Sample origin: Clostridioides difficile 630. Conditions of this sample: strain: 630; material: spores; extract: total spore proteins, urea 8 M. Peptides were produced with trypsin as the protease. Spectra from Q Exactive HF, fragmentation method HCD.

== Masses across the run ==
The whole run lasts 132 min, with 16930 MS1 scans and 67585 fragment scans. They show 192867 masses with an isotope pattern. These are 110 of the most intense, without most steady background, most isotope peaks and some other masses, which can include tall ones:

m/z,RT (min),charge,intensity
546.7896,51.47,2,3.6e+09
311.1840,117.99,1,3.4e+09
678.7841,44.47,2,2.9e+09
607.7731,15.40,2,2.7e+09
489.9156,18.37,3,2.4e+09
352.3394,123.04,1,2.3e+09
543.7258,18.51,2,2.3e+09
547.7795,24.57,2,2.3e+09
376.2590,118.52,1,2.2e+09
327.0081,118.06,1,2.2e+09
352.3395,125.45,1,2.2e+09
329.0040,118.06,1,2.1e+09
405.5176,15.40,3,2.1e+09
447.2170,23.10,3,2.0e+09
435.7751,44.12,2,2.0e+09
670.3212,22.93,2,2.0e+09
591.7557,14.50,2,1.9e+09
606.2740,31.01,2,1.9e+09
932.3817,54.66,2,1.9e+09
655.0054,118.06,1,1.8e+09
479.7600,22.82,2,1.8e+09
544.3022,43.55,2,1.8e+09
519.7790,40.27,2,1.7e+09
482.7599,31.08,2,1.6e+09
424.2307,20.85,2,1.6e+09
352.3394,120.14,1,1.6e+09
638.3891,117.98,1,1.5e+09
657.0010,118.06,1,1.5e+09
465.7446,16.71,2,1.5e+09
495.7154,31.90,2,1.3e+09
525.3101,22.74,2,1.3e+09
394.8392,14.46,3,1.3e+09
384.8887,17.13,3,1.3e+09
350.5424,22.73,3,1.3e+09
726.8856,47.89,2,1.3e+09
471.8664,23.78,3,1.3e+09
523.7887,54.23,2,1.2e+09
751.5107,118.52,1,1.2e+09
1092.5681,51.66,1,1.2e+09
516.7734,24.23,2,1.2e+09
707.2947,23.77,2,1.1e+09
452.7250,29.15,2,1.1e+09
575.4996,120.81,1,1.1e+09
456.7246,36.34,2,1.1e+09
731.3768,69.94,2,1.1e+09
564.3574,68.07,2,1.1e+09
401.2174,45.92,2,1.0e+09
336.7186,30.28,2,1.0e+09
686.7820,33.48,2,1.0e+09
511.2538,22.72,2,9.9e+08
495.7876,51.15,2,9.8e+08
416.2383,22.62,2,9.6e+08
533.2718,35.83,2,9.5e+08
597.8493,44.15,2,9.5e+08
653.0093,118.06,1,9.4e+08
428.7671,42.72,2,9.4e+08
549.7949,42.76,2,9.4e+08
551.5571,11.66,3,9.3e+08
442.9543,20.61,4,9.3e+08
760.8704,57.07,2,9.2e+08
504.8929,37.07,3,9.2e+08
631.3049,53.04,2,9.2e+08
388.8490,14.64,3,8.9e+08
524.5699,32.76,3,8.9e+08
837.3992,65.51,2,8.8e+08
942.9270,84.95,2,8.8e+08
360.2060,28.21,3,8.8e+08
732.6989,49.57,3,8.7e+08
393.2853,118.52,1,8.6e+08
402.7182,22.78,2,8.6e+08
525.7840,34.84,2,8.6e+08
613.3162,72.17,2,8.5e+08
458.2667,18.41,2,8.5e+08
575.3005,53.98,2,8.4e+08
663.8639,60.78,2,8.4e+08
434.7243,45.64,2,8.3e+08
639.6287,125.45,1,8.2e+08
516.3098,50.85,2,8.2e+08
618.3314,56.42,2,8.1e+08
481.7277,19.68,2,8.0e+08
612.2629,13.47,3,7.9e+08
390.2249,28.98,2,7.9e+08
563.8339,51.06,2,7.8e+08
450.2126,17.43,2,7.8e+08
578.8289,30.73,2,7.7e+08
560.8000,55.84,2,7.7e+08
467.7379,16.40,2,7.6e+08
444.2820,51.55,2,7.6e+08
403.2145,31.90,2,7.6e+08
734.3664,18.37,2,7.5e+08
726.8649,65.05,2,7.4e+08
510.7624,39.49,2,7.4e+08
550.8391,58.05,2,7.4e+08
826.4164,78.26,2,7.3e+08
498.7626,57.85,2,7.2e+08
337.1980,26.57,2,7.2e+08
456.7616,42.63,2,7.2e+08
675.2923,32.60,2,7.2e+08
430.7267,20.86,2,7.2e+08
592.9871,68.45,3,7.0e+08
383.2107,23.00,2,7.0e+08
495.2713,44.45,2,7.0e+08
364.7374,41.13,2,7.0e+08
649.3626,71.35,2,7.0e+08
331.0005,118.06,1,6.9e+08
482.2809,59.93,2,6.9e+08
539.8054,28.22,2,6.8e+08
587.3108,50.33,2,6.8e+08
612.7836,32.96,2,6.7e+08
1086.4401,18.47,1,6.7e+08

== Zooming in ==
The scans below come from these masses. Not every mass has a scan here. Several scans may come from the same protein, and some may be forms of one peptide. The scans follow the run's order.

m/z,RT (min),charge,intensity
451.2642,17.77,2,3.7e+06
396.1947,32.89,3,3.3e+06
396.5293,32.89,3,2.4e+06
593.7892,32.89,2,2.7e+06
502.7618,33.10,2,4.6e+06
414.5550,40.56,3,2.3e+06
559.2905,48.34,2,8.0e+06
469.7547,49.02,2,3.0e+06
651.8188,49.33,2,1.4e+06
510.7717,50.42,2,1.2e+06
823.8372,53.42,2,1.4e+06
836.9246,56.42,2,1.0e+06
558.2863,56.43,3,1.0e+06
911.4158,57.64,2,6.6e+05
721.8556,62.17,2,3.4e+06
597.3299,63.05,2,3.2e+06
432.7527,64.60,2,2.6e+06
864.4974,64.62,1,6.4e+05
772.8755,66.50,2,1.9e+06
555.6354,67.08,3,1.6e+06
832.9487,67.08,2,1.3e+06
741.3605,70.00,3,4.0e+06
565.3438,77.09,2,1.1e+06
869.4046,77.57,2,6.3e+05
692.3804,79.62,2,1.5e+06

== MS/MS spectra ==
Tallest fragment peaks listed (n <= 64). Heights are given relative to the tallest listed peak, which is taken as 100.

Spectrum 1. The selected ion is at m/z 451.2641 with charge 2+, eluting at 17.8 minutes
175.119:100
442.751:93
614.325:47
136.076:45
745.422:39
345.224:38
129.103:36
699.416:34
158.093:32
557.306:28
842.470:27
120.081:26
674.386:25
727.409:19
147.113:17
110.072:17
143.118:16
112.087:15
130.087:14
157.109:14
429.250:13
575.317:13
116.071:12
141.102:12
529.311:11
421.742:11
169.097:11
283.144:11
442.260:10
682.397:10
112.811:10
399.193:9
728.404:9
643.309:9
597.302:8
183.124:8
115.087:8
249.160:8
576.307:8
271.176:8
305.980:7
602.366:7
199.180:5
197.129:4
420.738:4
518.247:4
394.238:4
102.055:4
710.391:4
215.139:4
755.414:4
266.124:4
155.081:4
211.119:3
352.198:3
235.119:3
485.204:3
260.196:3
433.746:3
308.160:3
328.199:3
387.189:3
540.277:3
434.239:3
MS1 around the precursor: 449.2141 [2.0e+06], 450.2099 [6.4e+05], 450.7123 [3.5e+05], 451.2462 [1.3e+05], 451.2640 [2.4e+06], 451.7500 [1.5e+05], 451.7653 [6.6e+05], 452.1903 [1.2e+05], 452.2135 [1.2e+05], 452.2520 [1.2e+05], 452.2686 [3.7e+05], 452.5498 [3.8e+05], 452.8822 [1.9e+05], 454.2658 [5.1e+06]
Plausible peptides:
1) RAVTEGLR, probability 0.99
Protein: DNA alkylation repair protein (CD630_31650, Q181V9)
Ion assignments: imm. E 102.055, imm. R-NH3 112.087, y1-H2O 157.109, y1-NH3 158.093, y1 175.119, b2-NH3 211.119, y2-NH3 271.176, y3-NH3 328.199, y3 345.224, int VTEG 387.189, precursor-H2O++ 442.260, precursor-NH3++ 442.751, a5 529.311, b5-NH3 540.277, b5 557.306, y5 575.317, b6-NH3 597.302, b6 614.325, y6 674.386, a7 699.416, b7-NH3 710.391, b7 727.409, y7 745.422

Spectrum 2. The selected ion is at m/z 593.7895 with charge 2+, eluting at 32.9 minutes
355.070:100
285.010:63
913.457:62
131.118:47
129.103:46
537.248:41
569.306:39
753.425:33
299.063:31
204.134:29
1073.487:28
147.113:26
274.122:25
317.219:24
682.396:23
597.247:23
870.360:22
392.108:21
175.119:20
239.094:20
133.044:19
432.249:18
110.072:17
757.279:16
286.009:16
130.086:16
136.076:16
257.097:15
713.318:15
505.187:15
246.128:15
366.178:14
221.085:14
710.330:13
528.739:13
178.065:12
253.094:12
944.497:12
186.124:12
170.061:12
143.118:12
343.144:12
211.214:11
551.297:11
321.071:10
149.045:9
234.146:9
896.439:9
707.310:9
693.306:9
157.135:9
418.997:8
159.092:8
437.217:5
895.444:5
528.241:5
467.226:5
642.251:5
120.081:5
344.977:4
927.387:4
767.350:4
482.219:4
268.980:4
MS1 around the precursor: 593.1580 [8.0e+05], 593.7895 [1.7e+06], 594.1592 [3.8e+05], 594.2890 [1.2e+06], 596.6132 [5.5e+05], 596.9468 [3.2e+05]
Plausible peptides:
1) IC(cam)C(cam)ALHDLGK, probability 0.99
Protein: CRISPR-associated ATP-dependent helicase (CD630_24510, Q182D7)
Ion assignments: imm. H 110.072, y1-H2O 129.103, y1-NH3 130.086, imm. C(cam) 133.044, y1 147.113, y2-H2O 186.124, y2 204.134, a2 246.128, b2 274.122, y3 317.219, int LHD 366.178, int C(cam)C(cam)A 392.108, y4 432.249, int ALHD 437.217, int C(cam)ALH 482.219, b4 505.187, y9-H2O++ 528.241, y9-NH3++ 528.739, y9++ 537.248, y5-H2O 551.297, y5 569.306, y6 682.396, y7 753.425, b7 870.360, y8-H2O 895.444, y8-NH3 896.439, y8 913.457, y9 1073.487

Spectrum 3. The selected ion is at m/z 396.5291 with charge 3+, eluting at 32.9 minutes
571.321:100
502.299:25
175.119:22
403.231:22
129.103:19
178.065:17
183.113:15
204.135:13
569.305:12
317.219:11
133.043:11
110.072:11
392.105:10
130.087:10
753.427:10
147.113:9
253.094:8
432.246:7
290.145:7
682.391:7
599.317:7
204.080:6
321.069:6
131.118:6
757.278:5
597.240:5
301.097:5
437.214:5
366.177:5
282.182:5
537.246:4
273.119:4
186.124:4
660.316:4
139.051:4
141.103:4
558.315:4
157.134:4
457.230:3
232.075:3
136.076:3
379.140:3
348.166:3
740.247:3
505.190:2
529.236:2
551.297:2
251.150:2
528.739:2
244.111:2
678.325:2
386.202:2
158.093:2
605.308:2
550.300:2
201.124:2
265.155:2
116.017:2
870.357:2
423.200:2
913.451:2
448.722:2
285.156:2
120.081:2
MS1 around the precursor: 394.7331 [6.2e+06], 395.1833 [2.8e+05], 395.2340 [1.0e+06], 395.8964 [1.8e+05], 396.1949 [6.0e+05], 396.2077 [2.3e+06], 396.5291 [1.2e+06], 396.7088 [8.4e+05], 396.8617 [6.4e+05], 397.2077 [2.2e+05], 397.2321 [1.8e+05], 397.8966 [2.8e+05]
Plausible peptides:
1) IC(cam)C(cam)ALHDLGK at M+1, probability 0.99
Protein: CRISPR-associated ATP-dependent helicase (CD630_24510, Q182D7)
Ion assignments: imm. H 110.072, y1-H2O 129.103, y1-NH3 130.087, imm. C(cam) 133.043, y1 147.113, y2-H2O 186.124, y2 204.135, y5++ 285.156, y3 317.219, int LHD 366.177, int C(cam)C(cam)A 392.105, int HDLG 423.200, y4 432.246, int ALHD 437.214, y8-NH3++ 448.722, y8++ 457.230, b4 505.190, y9-NH3++ 528.739, y9-NH3++ isotope 529.236, y9++ 537.246, y5-H2O 551.297, y5 569.305, y6 682.391, y7 753.427, b7 870.357, y8 913.451

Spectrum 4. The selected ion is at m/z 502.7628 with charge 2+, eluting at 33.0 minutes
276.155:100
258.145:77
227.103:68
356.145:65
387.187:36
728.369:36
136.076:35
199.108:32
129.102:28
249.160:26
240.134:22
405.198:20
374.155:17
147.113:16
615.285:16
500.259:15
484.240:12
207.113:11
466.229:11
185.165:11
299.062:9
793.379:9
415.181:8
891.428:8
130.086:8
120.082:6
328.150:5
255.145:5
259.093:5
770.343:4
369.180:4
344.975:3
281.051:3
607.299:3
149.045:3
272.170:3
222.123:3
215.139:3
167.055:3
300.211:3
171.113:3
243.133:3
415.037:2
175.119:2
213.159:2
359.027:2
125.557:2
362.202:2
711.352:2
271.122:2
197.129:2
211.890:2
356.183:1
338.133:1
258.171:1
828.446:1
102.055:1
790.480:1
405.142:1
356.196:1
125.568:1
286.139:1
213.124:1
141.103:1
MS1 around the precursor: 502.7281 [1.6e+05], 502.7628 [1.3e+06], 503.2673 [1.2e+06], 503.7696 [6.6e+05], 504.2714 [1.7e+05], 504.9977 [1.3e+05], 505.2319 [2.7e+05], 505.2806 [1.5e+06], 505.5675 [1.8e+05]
Plausible peptides: no confident match

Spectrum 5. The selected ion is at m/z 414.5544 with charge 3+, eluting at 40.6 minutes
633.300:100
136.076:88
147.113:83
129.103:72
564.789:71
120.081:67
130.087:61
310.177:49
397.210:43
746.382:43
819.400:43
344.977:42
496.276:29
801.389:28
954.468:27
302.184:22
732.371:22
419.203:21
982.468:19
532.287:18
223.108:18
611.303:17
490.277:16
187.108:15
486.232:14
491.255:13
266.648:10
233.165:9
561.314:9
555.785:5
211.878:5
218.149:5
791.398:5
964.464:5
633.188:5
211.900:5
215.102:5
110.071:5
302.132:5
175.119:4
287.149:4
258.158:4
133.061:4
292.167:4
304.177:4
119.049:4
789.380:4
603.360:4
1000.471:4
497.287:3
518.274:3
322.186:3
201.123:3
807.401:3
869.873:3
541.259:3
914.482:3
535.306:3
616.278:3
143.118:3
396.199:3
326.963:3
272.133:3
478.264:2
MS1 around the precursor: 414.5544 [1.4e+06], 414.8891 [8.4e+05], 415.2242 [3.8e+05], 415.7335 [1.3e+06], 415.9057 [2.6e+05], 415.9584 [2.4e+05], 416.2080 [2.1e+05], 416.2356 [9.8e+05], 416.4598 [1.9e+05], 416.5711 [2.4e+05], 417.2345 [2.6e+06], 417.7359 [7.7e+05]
Plausible peptides:
1) IFRDVDVSYK, probability 0.99
Protein: CRISPR-associated ATP-dependent helicase (CD630_24510, Q182D7)
Ion assignments: imm. F 120.081, y1-H2O 129.103, y1-NH3 130.087, imm. Y 136.076, y1 147.113, int VS 187.108, int DV 215.102, a2 233.165, b4++ 266.648, y2-H2O 292.167, int FR 304.177, y2 310.177, y3 397.210, int FRD 419.203, y4-H2O 478.264, int RDVD 486.232, y8++ 491.255, y4 496.276, int FRDV 518.274, b4 532.287, y9-H2O++ 555.785, y9++ 564.789, y5 611.303, b6 746.382, b8-H2O 914.482

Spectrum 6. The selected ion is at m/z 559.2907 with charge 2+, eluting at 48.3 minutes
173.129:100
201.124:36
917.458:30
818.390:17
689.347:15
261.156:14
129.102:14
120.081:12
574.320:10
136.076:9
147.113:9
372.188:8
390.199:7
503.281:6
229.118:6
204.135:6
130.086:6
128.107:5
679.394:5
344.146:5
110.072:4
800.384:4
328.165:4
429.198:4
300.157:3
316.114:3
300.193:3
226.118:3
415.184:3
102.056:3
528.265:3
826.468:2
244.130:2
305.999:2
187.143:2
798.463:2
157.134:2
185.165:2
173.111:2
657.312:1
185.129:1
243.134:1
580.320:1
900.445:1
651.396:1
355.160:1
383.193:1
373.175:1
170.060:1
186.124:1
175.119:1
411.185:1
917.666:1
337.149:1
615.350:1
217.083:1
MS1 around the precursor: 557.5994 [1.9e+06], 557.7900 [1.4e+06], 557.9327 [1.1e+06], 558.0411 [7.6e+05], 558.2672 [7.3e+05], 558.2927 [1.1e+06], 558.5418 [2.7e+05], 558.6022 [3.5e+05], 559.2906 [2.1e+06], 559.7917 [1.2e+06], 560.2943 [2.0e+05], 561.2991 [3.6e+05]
Plausible peptides:
1) SIVEDALENK, probability 0.99
Protein: CRISPR-associated ATP-dependent helicase (CD630_24510, Q182D7)
Ion assignments: imm. E 102.056, y1-H2O 129.102, y1-NH3 130.086, y1 147.113, int AL-CO 157.134, a2 173.129, int AL 185.129, b2 201.124, int VE 229.118, int LE 243.134, y2-NH3 244.130, y2 261.156, int DAL 300.157, b3 300.193, int EDA 316.114, int VED 344.146, y3-H2O 372.188, y3-NH3 373.175, y3 390.199, int VEDA 415.184, int EDAL 429.198, y4 503.281, y5 574.320, y6 689.347, y7-H2O 800.384, y7 818.390, y8 917.458

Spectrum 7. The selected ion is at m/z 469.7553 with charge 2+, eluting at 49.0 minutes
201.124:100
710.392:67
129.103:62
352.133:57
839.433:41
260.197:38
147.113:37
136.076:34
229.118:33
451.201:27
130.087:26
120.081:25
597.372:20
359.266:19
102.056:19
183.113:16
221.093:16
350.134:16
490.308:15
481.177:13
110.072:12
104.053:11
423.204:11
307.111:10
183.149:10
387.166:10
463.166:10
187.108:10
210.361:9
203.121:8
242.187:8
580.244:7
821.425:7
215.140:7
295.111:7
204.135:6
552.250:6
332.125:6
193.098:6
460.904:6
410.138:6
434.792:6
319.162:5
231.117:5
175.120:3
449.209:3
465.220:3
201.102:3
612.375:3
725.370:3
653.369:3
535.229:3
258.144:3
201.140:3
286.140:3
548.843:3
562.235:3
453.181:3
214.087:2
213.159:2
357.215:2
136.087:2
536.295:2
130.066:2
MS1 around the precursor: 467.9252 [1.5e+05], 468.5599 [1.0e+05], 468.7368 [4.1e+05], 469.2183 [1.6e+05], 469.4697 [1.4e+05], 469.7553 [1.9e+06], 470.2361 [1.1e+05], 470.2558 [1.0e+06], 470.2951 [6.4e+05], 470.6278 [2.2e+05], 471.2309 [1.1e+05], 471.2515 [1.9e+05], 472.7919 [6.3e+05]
Plausible peptides:
1) VEGYMVLK, probability 0.99
Protein: CRISPR-associated ATP-dependent helicase (CD630_24510, Q182D7)
Ion assignments: imm. E 102.056, imm. M 104.053, y1-H2O 129.103, y1-NH3 130.087, imm. Y 136.076, y1 147.113, int GY-CO 193.098, a2 201.124, int MV-CO 203.121, int VL 213.159, int GY 221.093, b2 229.118, int MV 231.117, y2-H2O 242.187, a3 258.144, y2 260.197, b3 286.140, int YM 295.111, int EGY-H2O 332.125, int EGY 350.134, int GYM 352.133, y3 359.266, int GYMV 451.201, int EGYM 481.177, y4 490.308, a5 552.250, b5-H2O 562.235, b5 580.244, y5 653.369, y6 710.392, y7-H2O 821.425, y7 839.433

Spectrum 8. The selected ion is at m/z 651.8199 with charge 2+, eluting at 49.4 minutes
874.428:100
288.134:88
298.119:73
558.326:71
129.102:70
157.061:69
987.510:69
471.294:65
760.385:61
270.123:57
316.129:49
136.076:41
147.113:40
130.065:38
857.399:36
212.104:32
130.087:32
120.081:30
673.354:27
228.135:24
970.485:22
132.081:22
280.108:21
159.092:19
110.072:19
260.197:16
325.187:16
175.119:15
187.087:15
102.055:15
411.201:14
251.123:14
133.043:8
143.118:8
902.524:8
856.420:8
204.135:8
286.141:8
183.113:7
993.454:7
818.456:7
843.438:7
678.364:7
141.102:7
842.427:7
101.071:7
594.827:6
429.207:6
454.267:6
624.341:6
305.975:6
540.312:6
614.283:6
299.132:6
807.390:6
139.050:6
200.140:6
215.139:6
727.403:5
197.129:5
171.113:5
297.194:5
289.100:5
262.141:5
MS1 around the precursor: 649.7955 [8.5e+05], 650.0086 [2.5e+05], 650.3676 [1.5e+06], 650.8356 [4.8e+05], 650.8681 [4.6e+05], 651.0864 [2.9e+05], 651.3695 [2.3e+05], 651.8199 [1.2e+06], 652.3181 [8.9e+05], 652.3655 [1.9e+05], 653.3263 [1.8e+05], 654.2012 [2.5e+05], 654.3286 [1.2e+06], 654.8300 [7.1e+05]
Plausible peptides:
1) EWLNSDSPNIK, probability 0.99
Protein: DNA alkylation repair protein (CD630_31650, Q181V9)
Ion assignments: a1 102.055, y1-H2O 129.102, y1-NH3 130.087, y1 147.113, imm. W 159.092, int LN-CO 200.140, int PN 212.104, int LN 228.135, y2 260.197, a2 288.134, b2-H2O 298.119, b2 316.129, int PNI 325.187, b3-H2O 411.201, y4-NH3 454.267, y4 471.294, y5-H2O 540.312, y5 558.326, y6 673.354, y7 760.385, y8-H2O 856.420, y8-NH3 857.399, y8 874.428, y9-NH3 970.485, y9 987.510

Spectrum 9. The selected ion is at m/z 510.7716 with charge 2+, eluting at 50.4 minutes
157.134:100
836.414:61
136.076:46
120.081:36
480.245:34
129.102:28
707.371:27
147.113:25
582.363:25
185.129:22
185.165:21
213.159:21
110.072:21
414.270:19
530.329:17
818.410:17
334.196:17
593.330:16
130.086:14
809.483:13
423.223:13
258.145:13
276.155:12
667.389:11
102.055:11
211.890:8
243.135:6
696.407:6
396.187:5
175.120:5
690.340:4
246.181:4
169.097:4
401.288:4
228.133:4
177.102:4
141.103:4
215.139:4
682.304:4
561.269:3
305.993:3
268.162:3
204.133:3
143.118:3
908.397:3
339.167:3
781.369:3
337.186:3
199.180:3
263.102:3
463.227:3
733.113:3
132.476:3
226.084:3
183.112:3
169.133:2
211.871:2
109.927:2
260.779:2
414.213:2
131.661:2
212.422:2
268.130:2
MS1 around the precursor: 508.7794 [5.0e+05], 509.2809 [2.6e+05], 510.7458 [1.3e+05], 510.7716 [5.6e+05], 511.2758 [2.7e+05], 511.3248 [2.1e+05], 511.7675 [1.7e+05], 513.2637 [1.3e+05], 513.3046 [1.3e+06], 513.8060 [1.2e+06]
Plausible peptides:
1) ALENLGFEK, probability 0.99
Protein: Ribonucleoside-diphosphate reductase subunit beta (nrdF, Q184I6)
Ion assignments: imm. E 102.055, imm. F 120.081, y1-H2O 129.102, y1-NH3 130.086, y1 147.113, a2 157.134, b2 185.129, int LE-CO 215.139, int NL 228.133, int LE 243.135, y2-H2O 258.145, y2 276.155, y3 423.223, y4 480.245, y5 593.330, y6-NH3 690.340, y6 707.371, y7-H2O 818.410, y7 836.414
Probable co-eluting peptide: VLLNPAPAVK, charge 2, m/z 511.32; its peaks: b2 213.159, y2 246.181, y4 414.270, y6 582.363, y7 696.407, y8 809.483

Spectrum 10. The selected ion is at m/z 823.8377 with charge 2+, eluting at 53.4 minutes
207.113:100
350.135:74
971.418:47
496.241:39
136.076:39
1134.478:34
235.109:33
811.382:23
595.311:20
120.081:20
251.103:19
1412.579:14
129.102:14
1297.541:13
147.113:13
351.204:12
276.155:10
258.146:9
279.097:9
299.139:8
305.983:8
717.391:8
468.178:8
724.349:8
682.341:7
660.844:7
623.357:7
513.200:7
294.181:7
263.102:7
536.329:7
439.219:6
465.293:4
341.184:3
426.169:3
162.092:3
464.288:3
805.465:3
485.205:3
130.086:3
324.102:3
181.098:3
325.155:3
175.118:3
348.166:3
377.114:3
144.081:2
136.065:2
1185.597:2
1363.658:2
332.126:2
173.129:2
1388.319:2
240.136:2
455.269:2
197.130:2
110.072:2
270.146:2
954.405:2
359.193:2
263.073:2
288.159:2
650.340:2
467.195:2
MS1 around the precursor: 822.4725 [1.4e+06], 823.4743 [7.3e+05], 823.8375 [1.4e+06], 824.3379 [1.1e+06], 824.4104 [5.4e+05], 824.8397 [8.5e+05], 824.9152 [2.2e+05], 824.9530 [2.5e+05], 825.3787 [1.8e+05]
Plausible peptides:
1) SFDYYC(cam)SEVGYEK, probability 0.99
Protein: DNA alkylation repair protein (CD630_31650, Q181V9)
Ion assignments: imm. F 120.081, y1-H2O 129.102, y1-NH3 130.086, imm. Y 136.076, y1 147.113, a2 207.113, b2 235.109, int DY-CO 251.103, y2-H2O 258.146, int FD 263.102, y2 276.155, int DY 279.097, int YC(cam) 324.102, b3-H2O 332.126, b3 350.135, int C(cam)SE 377.114, int FDY 426.169, y3 439.219, a4 485.205, y4 496.241, b4 513.200, y5 595.311, y6 724.349, y7 811.382, y8 971.418, y9 1134.478, y10 1297.541, y11 1412.579

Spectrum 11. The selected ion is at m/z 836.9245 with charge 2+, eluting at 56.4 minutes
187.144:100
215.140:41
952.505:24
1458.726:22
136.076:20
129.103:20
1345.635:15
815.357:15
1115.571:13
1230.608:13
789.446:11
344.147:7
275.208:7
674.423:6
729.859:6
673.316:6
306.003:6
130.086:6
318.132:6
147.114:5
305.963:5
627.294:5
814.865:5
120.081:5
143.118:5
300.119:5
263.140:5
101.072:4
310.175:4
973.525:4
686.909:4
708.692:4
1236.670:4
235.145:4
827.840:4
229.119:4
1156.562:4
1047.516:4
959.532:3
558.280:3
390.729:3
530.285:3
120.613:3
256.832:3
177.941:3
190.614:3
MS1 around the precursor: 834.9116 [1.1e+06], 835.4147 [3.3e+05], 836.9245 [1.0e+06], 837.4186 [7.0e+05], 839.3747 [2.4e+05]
Plausible peptides:
1) TILDDYYDNSVVKK, probability 0.99
Protein: CRISPR-associated ATP-dependent helicase (CD630_24510, Q182D7)
Ion assignments: y1-H2O 129.103, y1-NH3 130.086, imm. Y 136.076, y1 147.114, a2 187.144, b2 215.140, int LD 229.119, y2 275.208, int LDD 344.147, a5 530.285, b5 558.280, y11++ 673.316, y6 674.423, y12++ 729.859, y7 789.446, y8 952.505, y9 1115.571, y10 1230.608, y11 1345.635, y12 1458.726

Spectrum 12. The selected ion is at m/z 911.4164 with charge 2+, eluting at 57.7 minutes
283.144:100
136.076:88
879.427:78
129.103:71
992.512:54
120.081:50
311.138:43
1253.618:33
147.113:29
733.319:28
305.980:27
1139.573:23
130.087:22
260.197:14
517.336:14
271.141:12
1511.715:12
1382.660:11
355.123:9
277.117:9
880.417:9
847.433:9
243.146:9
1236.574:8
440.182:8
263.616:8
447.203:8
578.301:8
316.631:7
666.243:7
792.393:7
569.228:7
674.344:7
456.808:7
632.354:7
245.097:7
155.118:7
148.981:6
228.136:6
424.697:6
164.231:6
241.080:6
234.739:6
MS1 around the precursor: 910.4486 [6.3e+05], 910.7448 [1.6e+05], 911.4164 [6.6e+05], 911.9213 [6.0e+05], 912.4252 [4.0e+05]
Plausible peptides:
1) YFEENFISC(cam)DKEIK, probability 0.90
Protein: CRISPR-associated ATP-dependent helicase (CD630_24510, Q182D7)
Ion assignments: imm. F 120.081, y1-H2O 129.103, y1-NH3 130.087, imm. Y 136.076, y1 147.113, y2 260.197, int FE 277.117, a2 283.144, b2 311.138, b3 440.182, y4 517.336, b4 569.228, y5 632.354, b5-NH3 666.243, y6 792.393, y7 879.427, y8 992.512, y9 1139.573, y10-NH3 1236.574, y10 1253.618, y11 1382.660, y12 1511.715

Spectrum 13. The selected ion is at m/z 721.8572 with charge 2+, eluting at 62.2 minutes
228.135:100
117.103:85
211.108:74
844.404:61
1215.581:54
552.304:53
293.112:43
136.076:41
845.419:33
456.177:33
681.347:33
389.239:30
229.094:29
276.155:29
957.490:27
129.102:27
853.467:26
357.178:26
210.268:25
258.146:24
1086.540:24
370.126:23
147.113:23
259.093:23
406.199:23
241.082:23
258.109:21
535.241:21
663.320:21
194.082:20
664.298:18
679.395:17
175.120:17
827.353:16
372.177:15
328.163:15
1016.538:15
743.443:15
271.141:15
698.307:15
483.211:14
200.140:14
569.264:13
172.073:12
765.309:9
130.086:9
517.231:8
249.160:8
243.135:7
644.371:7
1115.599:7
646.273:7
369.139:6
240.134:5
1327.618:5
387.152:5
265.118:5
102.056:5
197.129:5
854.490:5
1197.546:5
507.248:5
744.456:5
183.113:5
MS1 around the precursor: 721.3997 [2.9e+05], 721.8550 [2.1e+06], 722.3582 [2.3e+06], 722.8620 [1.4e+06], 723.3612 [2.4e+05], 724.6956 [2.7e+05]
Plausible peptides:
1) VQEEIYEYIEK, probability 0.99
Protein: CRISPR-associated ATP-dependent helicase (CD630_24510, Q182D7)
Ion assignments: imm. E 102.056, y1-H2O 129.102, y1-NH3 130.086, imm. Y 136.076, y1 147.113, a2 200.140, b2-NH3 211.108, b2 228.135, int EE-H2O 241.082, int EI 243.135, int QE 258.109, y2-H2O 258.146, int EE 259.093, int YE-CO 265.118, y2 276.155, int YE 293.112, b3 357.178, int QEE-H2O 369.139, int EEI 372.177, int QEE 387.152, y3 389.239, int EIY 406.199, int YEY 456.177, int EEIY 535.241, y4 552.304, int IYEY 569.264, y10-H2O++ 663.320, y5 681.347, y6 844.404, y7 957.490, y8 1086.540, y9 1215.581

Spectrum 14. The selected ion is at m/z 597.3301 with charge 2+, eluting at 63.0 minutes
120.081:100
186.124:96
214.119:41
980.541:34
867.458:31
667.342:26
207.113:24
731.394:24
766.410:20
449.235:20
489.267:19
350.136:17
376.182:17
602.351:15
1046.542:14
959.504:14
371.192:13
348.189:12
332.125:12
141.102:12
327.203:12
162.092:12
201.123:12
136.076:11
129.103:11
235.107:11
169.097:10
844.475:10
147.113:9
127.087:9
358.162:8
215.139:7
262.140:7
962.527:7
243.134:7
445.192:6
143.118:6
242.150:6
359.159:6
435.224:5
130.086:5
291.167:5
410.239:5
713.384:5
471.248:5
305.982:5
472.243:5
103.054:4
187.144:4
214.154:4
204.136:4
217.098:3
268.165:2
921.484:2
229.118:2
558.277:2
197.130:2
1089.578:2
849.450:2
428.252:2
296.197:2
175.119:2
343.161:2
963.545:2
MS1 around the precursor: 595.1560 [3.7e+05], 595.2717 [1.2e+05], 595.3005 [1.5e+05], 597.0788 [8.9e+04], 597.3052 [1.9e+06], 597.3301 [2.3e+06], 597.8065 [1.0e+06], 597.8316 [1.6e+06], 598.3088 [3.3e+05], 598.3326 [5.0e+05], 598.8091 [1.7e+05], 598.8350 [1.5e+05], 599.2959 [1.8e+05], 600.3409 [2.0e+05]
Plausible peptides:
1) NVLTVAFTGSGK, probability 0.99
Protein: CRISPR-associated ATP-dependent helicase (CD630_24510, Q182D7)
Ion assignments: imm. F 120.081, y1-H2O 129.103, y1-NH3 130.086, y1 147.113, a2 186.124, int LT-CO 187.144, int LT-H2O 197.130, int TV 201.123, y2 204.136, b2 214.119, int LT 215.139, y3 291.167, b3 327.203, y4 348.189, b4-H2O 410.239, b4 428.252, y5 449.235, y7 667.342, y8 766.410, y9-H2O 849.450, y9 867.458, y10-H2O 962.527, y10 980.541
Probable co-eluting peptide: FSDIEILNDK, charge 2, m/z 597.31; its peaks: b2 235.107, y2 262.140, b3 350.136, y3 376.182, y4 489.267, y5 602.351, y6 731.394, y7 844.475, y8 959.504, y9 1046.542

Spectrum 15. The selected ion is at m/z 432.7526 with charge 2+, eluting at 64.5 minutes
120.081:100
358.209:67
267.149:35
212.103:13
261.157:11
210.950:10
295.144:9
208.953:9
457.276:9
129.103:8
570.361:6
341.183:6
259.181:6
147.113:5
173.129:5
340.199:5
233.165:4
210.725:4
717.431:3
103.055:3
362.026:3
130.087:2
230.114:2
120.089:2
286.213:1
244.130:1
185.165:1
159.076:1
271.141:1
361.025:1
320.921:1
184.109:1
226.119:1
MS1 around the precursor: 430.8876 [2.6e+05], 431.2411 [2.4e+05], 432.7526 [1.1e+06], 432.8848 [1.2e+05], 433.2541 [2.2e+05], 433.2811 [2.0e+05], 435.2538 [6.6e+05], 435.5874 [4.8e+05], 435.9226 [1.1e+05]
Plausible peptides:
1) FFLVPNK, probability 0.99
Protein: CRISPR-associated ATP-dependent helicase (CD630_24510, Q182D7)
Ion assignments: imm. F 120.081, y1-H2O 129.103, y1-NH3 130.087, y1 147.113, int PN-CO 184.109, int PN 212.103, y2-NH3 244.130, y2 261.157, a2 267.149, b2 295.144, y3-H2O 340.199, y3-NH3 341.183, y3 358.209, y4 457.276, y5 570.361, y6 717.431

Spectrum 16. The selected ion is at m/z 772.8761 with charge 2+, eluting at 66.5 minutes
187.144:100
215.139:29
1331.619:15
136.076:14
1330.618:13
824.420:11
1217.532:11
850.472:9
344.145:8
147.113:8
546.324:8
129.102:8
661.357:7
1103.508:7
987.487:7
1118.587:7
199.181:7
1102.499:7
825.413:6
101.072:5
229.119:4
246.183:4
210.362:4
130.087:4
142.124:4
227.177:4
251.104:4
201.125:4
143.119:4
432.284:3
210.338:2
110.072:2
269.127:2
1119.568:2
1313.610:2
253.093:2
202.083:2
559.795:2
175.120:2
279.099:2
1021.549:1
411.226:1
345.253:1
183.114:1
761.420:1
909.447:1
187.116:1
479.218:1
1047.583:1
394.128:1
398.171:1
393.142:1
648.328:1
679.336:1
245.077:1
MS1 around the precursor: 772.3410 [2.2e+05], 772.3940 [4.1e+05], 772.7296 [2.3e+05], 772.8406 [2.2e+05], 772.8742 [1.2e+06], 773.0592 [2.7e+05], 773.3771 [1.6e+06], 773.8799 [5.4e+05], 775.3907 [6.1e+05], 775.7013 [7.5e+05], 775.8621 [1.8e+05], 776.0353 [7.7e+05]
Compared with scan 11, the neutral mass is about 128.10 Da lighter. The peaks in common include scan 11's b2 and y1. Shifted by that mass: that scan's y6 to 546.324 (y5 here), y7 to 661.357 (y6 here), y8 to 824.420 (y7 here), y9 to 987.487 (y8 here), y10 to 1102.499 (y9 here).
Plausible peptides:
1) TILDDYYDNSVVK, probability 0.99
Protein: CRISPR-associated ATP-dependent helicase (CD630_24510, Q182D7)
Ion assignments: y1-H2O 129.102, y1-NH3 130.087, imm. Y 136.076, y1 147.113, a2 187.144, int IL-CO 199.181, int LD-CO 201.125, int NS 202.083, b2 215.139, int IL 227.177, int LD 229.119, y2 246.183, int DY-CO 251.104, int DY 279.099, int LDD 344.145, y3 345.253, int YDN 393.142, int DDY 394.128, y4 432.284, y5 546.324, y6 661.357, y7 824.420, y8 987.487, y9 1102.499, y9 isotope 1103.508, y10 1217.532, y11-NH3 1313.610, y11 1330.618, y11 isotope 1331.619

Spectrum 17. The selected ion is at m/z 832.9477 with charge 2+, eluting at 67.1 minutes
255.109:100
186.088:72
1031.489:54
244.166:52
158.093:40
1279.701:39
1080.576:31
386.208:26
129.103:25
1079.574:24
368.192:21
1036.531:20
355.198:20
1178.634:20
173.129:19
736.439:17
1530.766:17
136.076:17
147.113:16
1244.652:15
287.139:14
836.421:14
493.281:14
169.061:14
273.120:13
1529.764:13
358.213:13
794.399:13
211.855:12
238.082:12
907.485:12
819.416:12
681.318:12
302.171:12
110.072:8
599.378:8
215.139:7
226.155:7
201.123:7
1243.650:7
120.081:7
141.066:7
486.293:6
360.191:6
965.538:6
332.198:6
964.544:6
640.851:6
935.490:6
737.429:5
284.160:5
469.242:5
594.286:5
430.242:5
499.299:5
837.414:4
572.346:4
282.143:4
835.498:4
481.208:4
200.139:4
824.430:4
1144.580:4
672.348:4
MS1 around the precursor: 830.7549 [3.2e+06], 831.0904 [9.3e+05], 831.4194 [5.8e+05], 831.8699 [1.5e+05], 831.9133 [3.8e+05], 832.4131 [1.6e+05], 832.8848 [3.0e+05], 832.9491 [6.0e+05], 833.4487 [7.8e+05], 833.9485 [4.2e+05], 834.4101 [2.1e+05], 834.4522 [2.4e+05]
Plausible peptides:
1) NASITVDEVHLLEPK, probability 0.99
Protein: CRISPR-associated ATP-dependent helicase (CD630_24510, Q182D7)
Ion assignments: imm. H 110.072, y1-H2O 129.103, y1 147.113, a2 158.093, b2-NH3 169.061, int SI-CO 173.129, b2 186.088, int SI 201.123, int IT 215.139, y2-H2O 226.155, y2 244.166, b3-H2O 255.109, b3 273.120, int SIT-H2O 284.160, int SIT 302.171, y3-H2O 355.198, b4-H2O 368.192, b4 386.208, b5-H2O 469.242, int DEVH 481.208, y4 486.293, int HLLE 493.281, y5 599.378, y6 736.439, precursor-NH3++ 824.430, y7 835.498, y8 964.544, y9 1079.574, y9 isotope 1080.576, y10 1178.634, y11 1279.701

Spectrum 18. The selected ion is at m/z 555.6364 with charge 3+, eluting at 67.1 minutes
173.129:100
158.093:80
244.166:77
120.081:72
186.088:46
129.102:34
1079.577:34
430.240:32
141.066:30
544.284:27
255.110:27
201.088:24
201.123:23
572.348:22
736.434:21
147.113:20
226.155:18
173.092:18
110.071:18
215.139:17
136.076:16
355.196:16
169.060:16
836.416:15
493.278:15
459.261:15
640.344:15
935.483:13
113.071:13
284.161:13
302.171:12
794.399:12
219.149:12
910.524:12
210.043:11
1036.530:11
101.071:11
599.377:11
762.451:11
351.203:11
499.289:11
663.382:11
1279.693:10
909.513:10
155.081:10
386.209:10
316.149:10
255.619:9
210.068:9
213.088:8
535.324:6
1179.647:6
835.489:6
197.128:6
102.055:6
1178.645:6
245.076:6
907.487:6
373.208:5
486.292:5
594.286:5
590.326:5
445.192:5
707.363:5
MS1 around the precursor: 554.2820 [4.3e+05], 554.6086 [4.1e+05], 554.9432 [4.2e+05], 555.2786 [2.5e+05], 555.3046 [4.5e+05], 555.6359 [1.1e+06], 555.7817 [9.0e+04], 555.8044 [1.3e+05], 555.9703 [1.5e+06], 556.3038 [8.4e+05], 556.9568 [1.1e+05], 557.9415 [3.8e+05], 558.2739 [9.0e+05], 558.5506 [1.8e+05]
The same neutral mass as scan 17, in a different charge state and at about the same time. Recurring here: that scan's y1, y2, y4, y5, y6, y9, y10 and y11.
Plausible peptides:
1) NASITVDEVHLLEPK, probability 0.90
Protein: CRISPR-associated ATP-dependent helicase (CD630_24510, Q182D7)
Ion assignments: imm. E 102.055, imm. H 110.071, y1-H2O 129.102, y1 147.113, a2 158.093, b2-NH3 169.060, b2 186.088, y2-H2O 226.155, y2 244.166, b3-H2O 255.110, int SIT-H2O 284.161, int SIT 302.171, int TVD 316.149, y3-H2O 355.196, y3 373.208, b4 386.209, int TVDE 445.192, y4 486.292, int HLLE 493.278, y5 599.377, y11++ 640.344, y6 736.434, y9 1079.577, y10 1178.645, y10 isotope 1179.647, y11 1279.693

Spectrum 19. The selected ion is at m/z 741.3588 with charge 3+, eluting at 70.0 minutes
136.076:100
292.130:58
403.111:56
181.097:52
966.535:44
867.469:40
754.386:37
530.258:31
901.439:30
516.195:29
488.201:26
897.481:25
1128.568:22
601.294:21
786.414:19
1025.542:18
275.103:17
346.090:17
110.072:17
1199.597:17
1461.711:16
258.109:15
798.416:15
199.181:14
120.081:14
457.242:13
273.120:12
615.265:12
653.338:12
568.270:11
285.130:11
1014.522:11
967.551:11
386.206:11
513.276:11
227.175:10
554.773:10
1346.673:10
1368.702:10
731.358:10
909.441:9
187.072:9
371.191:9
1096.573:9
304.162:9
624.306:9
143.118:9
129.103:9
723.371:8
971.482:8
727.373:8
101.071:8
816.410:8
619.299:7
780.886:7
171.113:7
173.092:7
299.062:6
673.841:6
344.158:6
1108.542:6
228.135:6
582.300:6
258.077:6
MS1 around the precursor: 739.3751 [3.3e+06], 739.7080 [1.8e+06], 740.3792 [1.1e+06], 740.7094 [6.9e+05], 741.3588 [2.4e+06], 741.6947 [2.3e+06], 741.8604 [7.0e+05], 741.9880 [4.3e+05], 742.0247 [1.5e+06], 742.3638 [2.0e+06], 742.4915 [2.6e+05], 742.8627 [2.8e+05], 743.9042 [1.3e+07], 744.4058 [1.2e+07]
Plausible peptides: none found

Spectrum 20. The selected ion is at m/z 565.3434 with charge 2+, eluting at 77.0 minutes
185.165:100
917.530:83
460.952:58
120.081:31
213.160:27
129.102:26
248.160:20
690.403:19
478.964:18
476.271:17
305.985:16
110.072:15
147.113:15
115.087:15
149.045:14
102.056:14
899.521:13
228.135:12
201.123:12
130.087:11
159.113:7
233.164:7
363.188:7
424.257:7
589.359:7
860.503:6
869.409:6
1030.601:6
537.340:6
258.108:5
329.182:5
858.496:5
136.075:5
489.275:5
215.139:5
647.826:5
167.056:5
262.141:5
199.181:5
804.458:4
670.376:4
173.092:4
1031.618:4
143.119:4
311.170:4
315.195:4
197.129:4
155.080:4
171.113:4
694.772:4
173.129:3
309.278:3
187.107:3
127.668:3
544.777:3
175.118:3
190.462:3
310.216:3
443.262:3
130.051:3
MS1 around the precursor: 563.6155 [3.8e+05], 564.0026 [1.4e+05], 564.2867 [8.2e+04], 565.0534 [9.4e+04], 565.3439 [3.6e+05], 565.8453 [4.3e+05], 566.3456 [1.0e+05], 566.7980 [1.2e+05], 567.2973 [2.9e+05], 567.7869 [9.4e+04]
Plausible peptides:
1) VLGGLTLLDTK, probability 0.99
Protein: Ribonucleoside-diphosphate reductase subunit beta (nrdF, Q184I6)
Ion assignments: y1-H2O 129.102, y1-NH3 130.087, int LG-CO 143.119, y1 147.113, int LG 171.113, a2 185.165, int LT-H2O 197.129, b2 213.160, int LT 215.139, int LGG 228.135, y2 248.160, int GGLT 329.182, y3 363.188, y4 476.271, y5 589.359, y6 690.403, y8 860.503, y9-H2O 899.521, y9 917.530

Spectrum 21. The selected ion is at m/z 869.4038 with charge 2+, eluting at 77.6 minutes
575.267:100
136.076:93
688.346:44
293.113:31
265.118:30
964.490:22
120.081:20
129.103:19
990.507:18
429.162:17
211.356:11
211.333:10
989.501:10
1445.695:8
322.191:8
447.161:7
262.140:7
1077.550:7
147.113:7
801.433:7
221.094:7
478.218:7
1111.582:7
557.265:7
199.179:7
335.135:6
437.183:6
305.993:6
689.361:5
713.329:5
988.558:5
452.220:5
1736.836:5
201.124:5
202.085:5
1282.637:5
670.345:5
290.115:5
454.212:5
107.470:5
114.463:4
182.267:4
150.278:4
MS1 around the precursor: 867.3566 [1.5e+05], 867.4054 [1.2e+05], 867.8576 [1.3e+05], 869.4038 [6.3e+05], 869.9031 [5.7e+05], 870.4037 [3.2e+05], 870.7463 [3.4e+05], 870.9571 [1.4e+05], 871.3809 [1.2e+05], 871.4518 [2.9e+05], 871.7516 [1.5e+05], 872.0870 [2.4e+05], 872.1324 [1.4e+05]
Plausible peptides:
1) YEYGNFYILPSEDK, probability 0.99
Protein: CRISPR-associated ATP-dependent helicase (CD630_24510, Q182D7)
Ion assignments: imm. F 120.081, y1-H2O 129.103, imm. Y 136.076, y1 147.113, int YG 221.094, y2 262.140, a2 265.118, b2 293.113, int YGN 335.135, int PSED 429.162, y4 478.218, y5-H2O 557.265, y5 575.267, y6-H2O 670.345, y6 688.346, y7 801.433, y8 964.490, y9 1111.582, y11 1282.637, y12 1445.695

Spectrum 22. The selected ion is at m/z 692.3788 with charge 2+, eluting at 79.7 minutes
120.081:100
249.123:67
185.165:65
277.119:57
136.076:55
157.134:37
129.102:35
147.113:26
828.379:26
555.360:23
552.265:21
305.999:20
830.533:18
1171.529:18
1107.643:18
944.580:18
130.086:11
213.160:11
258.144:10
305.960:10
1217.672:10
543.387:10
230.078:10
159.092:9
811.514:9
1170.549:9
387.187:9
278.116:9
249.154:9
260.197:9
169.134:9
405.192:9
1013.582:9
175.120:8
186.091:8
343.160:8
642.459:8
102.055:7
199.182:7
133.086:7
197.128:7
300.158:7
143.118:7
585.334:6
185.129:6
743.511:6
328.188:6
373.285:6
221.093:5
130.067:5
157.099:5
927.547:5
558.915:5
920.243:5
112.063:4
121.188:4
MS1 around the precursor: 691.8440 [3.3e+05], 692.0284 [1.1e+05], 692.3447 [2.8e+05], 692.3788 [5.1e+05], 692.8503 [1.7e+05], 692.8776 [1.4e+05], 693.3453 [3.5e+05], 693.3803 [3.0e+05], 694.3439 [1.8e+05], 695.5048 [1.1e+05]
Plausible peptides:
1) FEYNSTVGLILK, probability 0.99
Protein: CRISPR-associated ATP-dependent helicase (CD630_24510, Q182D7)
Ion assignments: imm. E 102.055, imm. F 120.081, y1-H2O 129.102, y1-NH3 130.086, imm. Y 136.076, y1 147.113, int VG 157.099, a2 249.123, int TVG 258.144, y2 260.197, b2 277.119, int YN 278.116, y3 373.285, y5 543.387, y6 642.459, y7 743.511, y8 830.533, y9-NH3 927.547, y9 944.580, y10 1107.643

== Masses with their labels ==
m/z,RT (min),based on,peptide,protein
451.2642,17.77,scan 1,RAVTEGLR,DNA alkylation repair protein (Q181V9)
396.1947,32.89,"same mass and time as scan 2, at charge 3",IC(cam)C(cam)ALHDLGK,CRISPR-associated ATP-dependent helicase (Q182D7)
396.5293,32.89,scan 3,IC(cam)C(cam)ALHDLGK at M+1,CRISPR-associated ATP-dependent helicase (Q182D7)
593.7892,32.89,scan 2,IC(cam)C(cam)ALHDLGK,CRISPR-associated ATP-dependent helicase (Q182D7)
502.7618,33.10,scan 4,unlabelled,-
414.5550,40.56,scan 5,IFRDVDVSYK,CRISPR-associated ATP-dependent helicase (Q182D7)
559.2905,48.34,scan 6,SIVEDALENK,CRISPR-associated ATP-dependent helicase (Q182D7)
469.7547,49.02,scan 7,VEGYMVLK,CRISPR-associated ATP-dependent helicase (Q182D7)
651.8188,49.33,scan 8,EWLNSDSPNIK,DNA alkylation repair protein (Q181V9)
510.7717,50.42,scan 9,ALENLGFEK,nrdF
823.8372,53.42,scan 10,SFDYYC(cam)SEVGYEK,DNA alkylation repair protein (Q181V9)
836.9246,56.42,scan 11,TILDDYYDNSVVKK,CRISPR-associated ATP-dependent helicase (Q182D7)
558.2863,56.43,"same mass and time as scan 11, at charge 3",TILDDYYDNSVVKK,CRISPR-associated ATP-dependent helicase (Q182D7)
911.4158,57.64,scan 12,YFEENFISC(cam)DKEIK,CRISPR-associated ATP-dependent helicase (Q182D7)
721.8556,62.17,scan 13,VQEEIYEYIEK,CRISPR-associated ATP-dependent helicase (Q182D7)
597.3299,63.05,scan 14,NVLTVAFTGSGK,CRISPR-associated ATP-dependent helicase (Q182D7)
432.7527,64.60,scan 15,FFLVPNK,CRISPR-associated ATP-dependent helicase (Q182D7)
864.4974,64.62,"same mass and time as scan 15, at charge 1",FFLVPNK,CRISPR-associated ATP-dependent helicase (Q182D7)
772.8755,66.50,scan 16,TILDDYYDNSVVK,CRISPR-associated ATP-dependent helicase (Q182D7)
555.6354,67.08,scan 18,NASITVDEVHLLEPK,CRISPR-associated ATP-dependent helicase (Q182D7)
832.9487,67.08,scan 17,NASITVDEVHLLEPK,CRISPR-associated ATP-dependent helicase (Q182D7)
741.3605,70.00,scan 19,unlabelled,-
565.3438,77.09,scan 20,VLGGLTLLDTK,nrdF
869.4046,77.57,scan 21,YEYGNFYILPSEDK,CRISPR-associated ATP-dependent helicase (Q182D7)
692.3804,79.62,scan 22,FEYNSTVGLILK,CRISPR-associated ATP-dependent helicase (Q182D7)

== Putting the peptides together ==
- Scans 1, 8 and 10: 3 peptides of DNA alkylation repair protein (CD630_31650, Q181V9). These scans cover residues 90-102 and 109-127 of its 204 residues.
- Scans 2, 3, 5, 6, 7, 11, 12, 13, 14, 15, 16, 17, 18, 21 and 22: 13 peptides of CRISPR-associated ATP-dependent helicase (CD630_24510, Q182D7). These scans cover residues 55-64, 151-161, 296-307, 320-326, 418-432, 517-526, 626-639, 670-697, 732-741, 779-786 and 791-802 of its 802 residues.
- Scans 9 and 20: 2 peptides of Ribonucleoside-diphosphate reductase subunit beta (nrdF, Q184I6). These scans cover residues 62-72 and 268-276 of its 323 residues.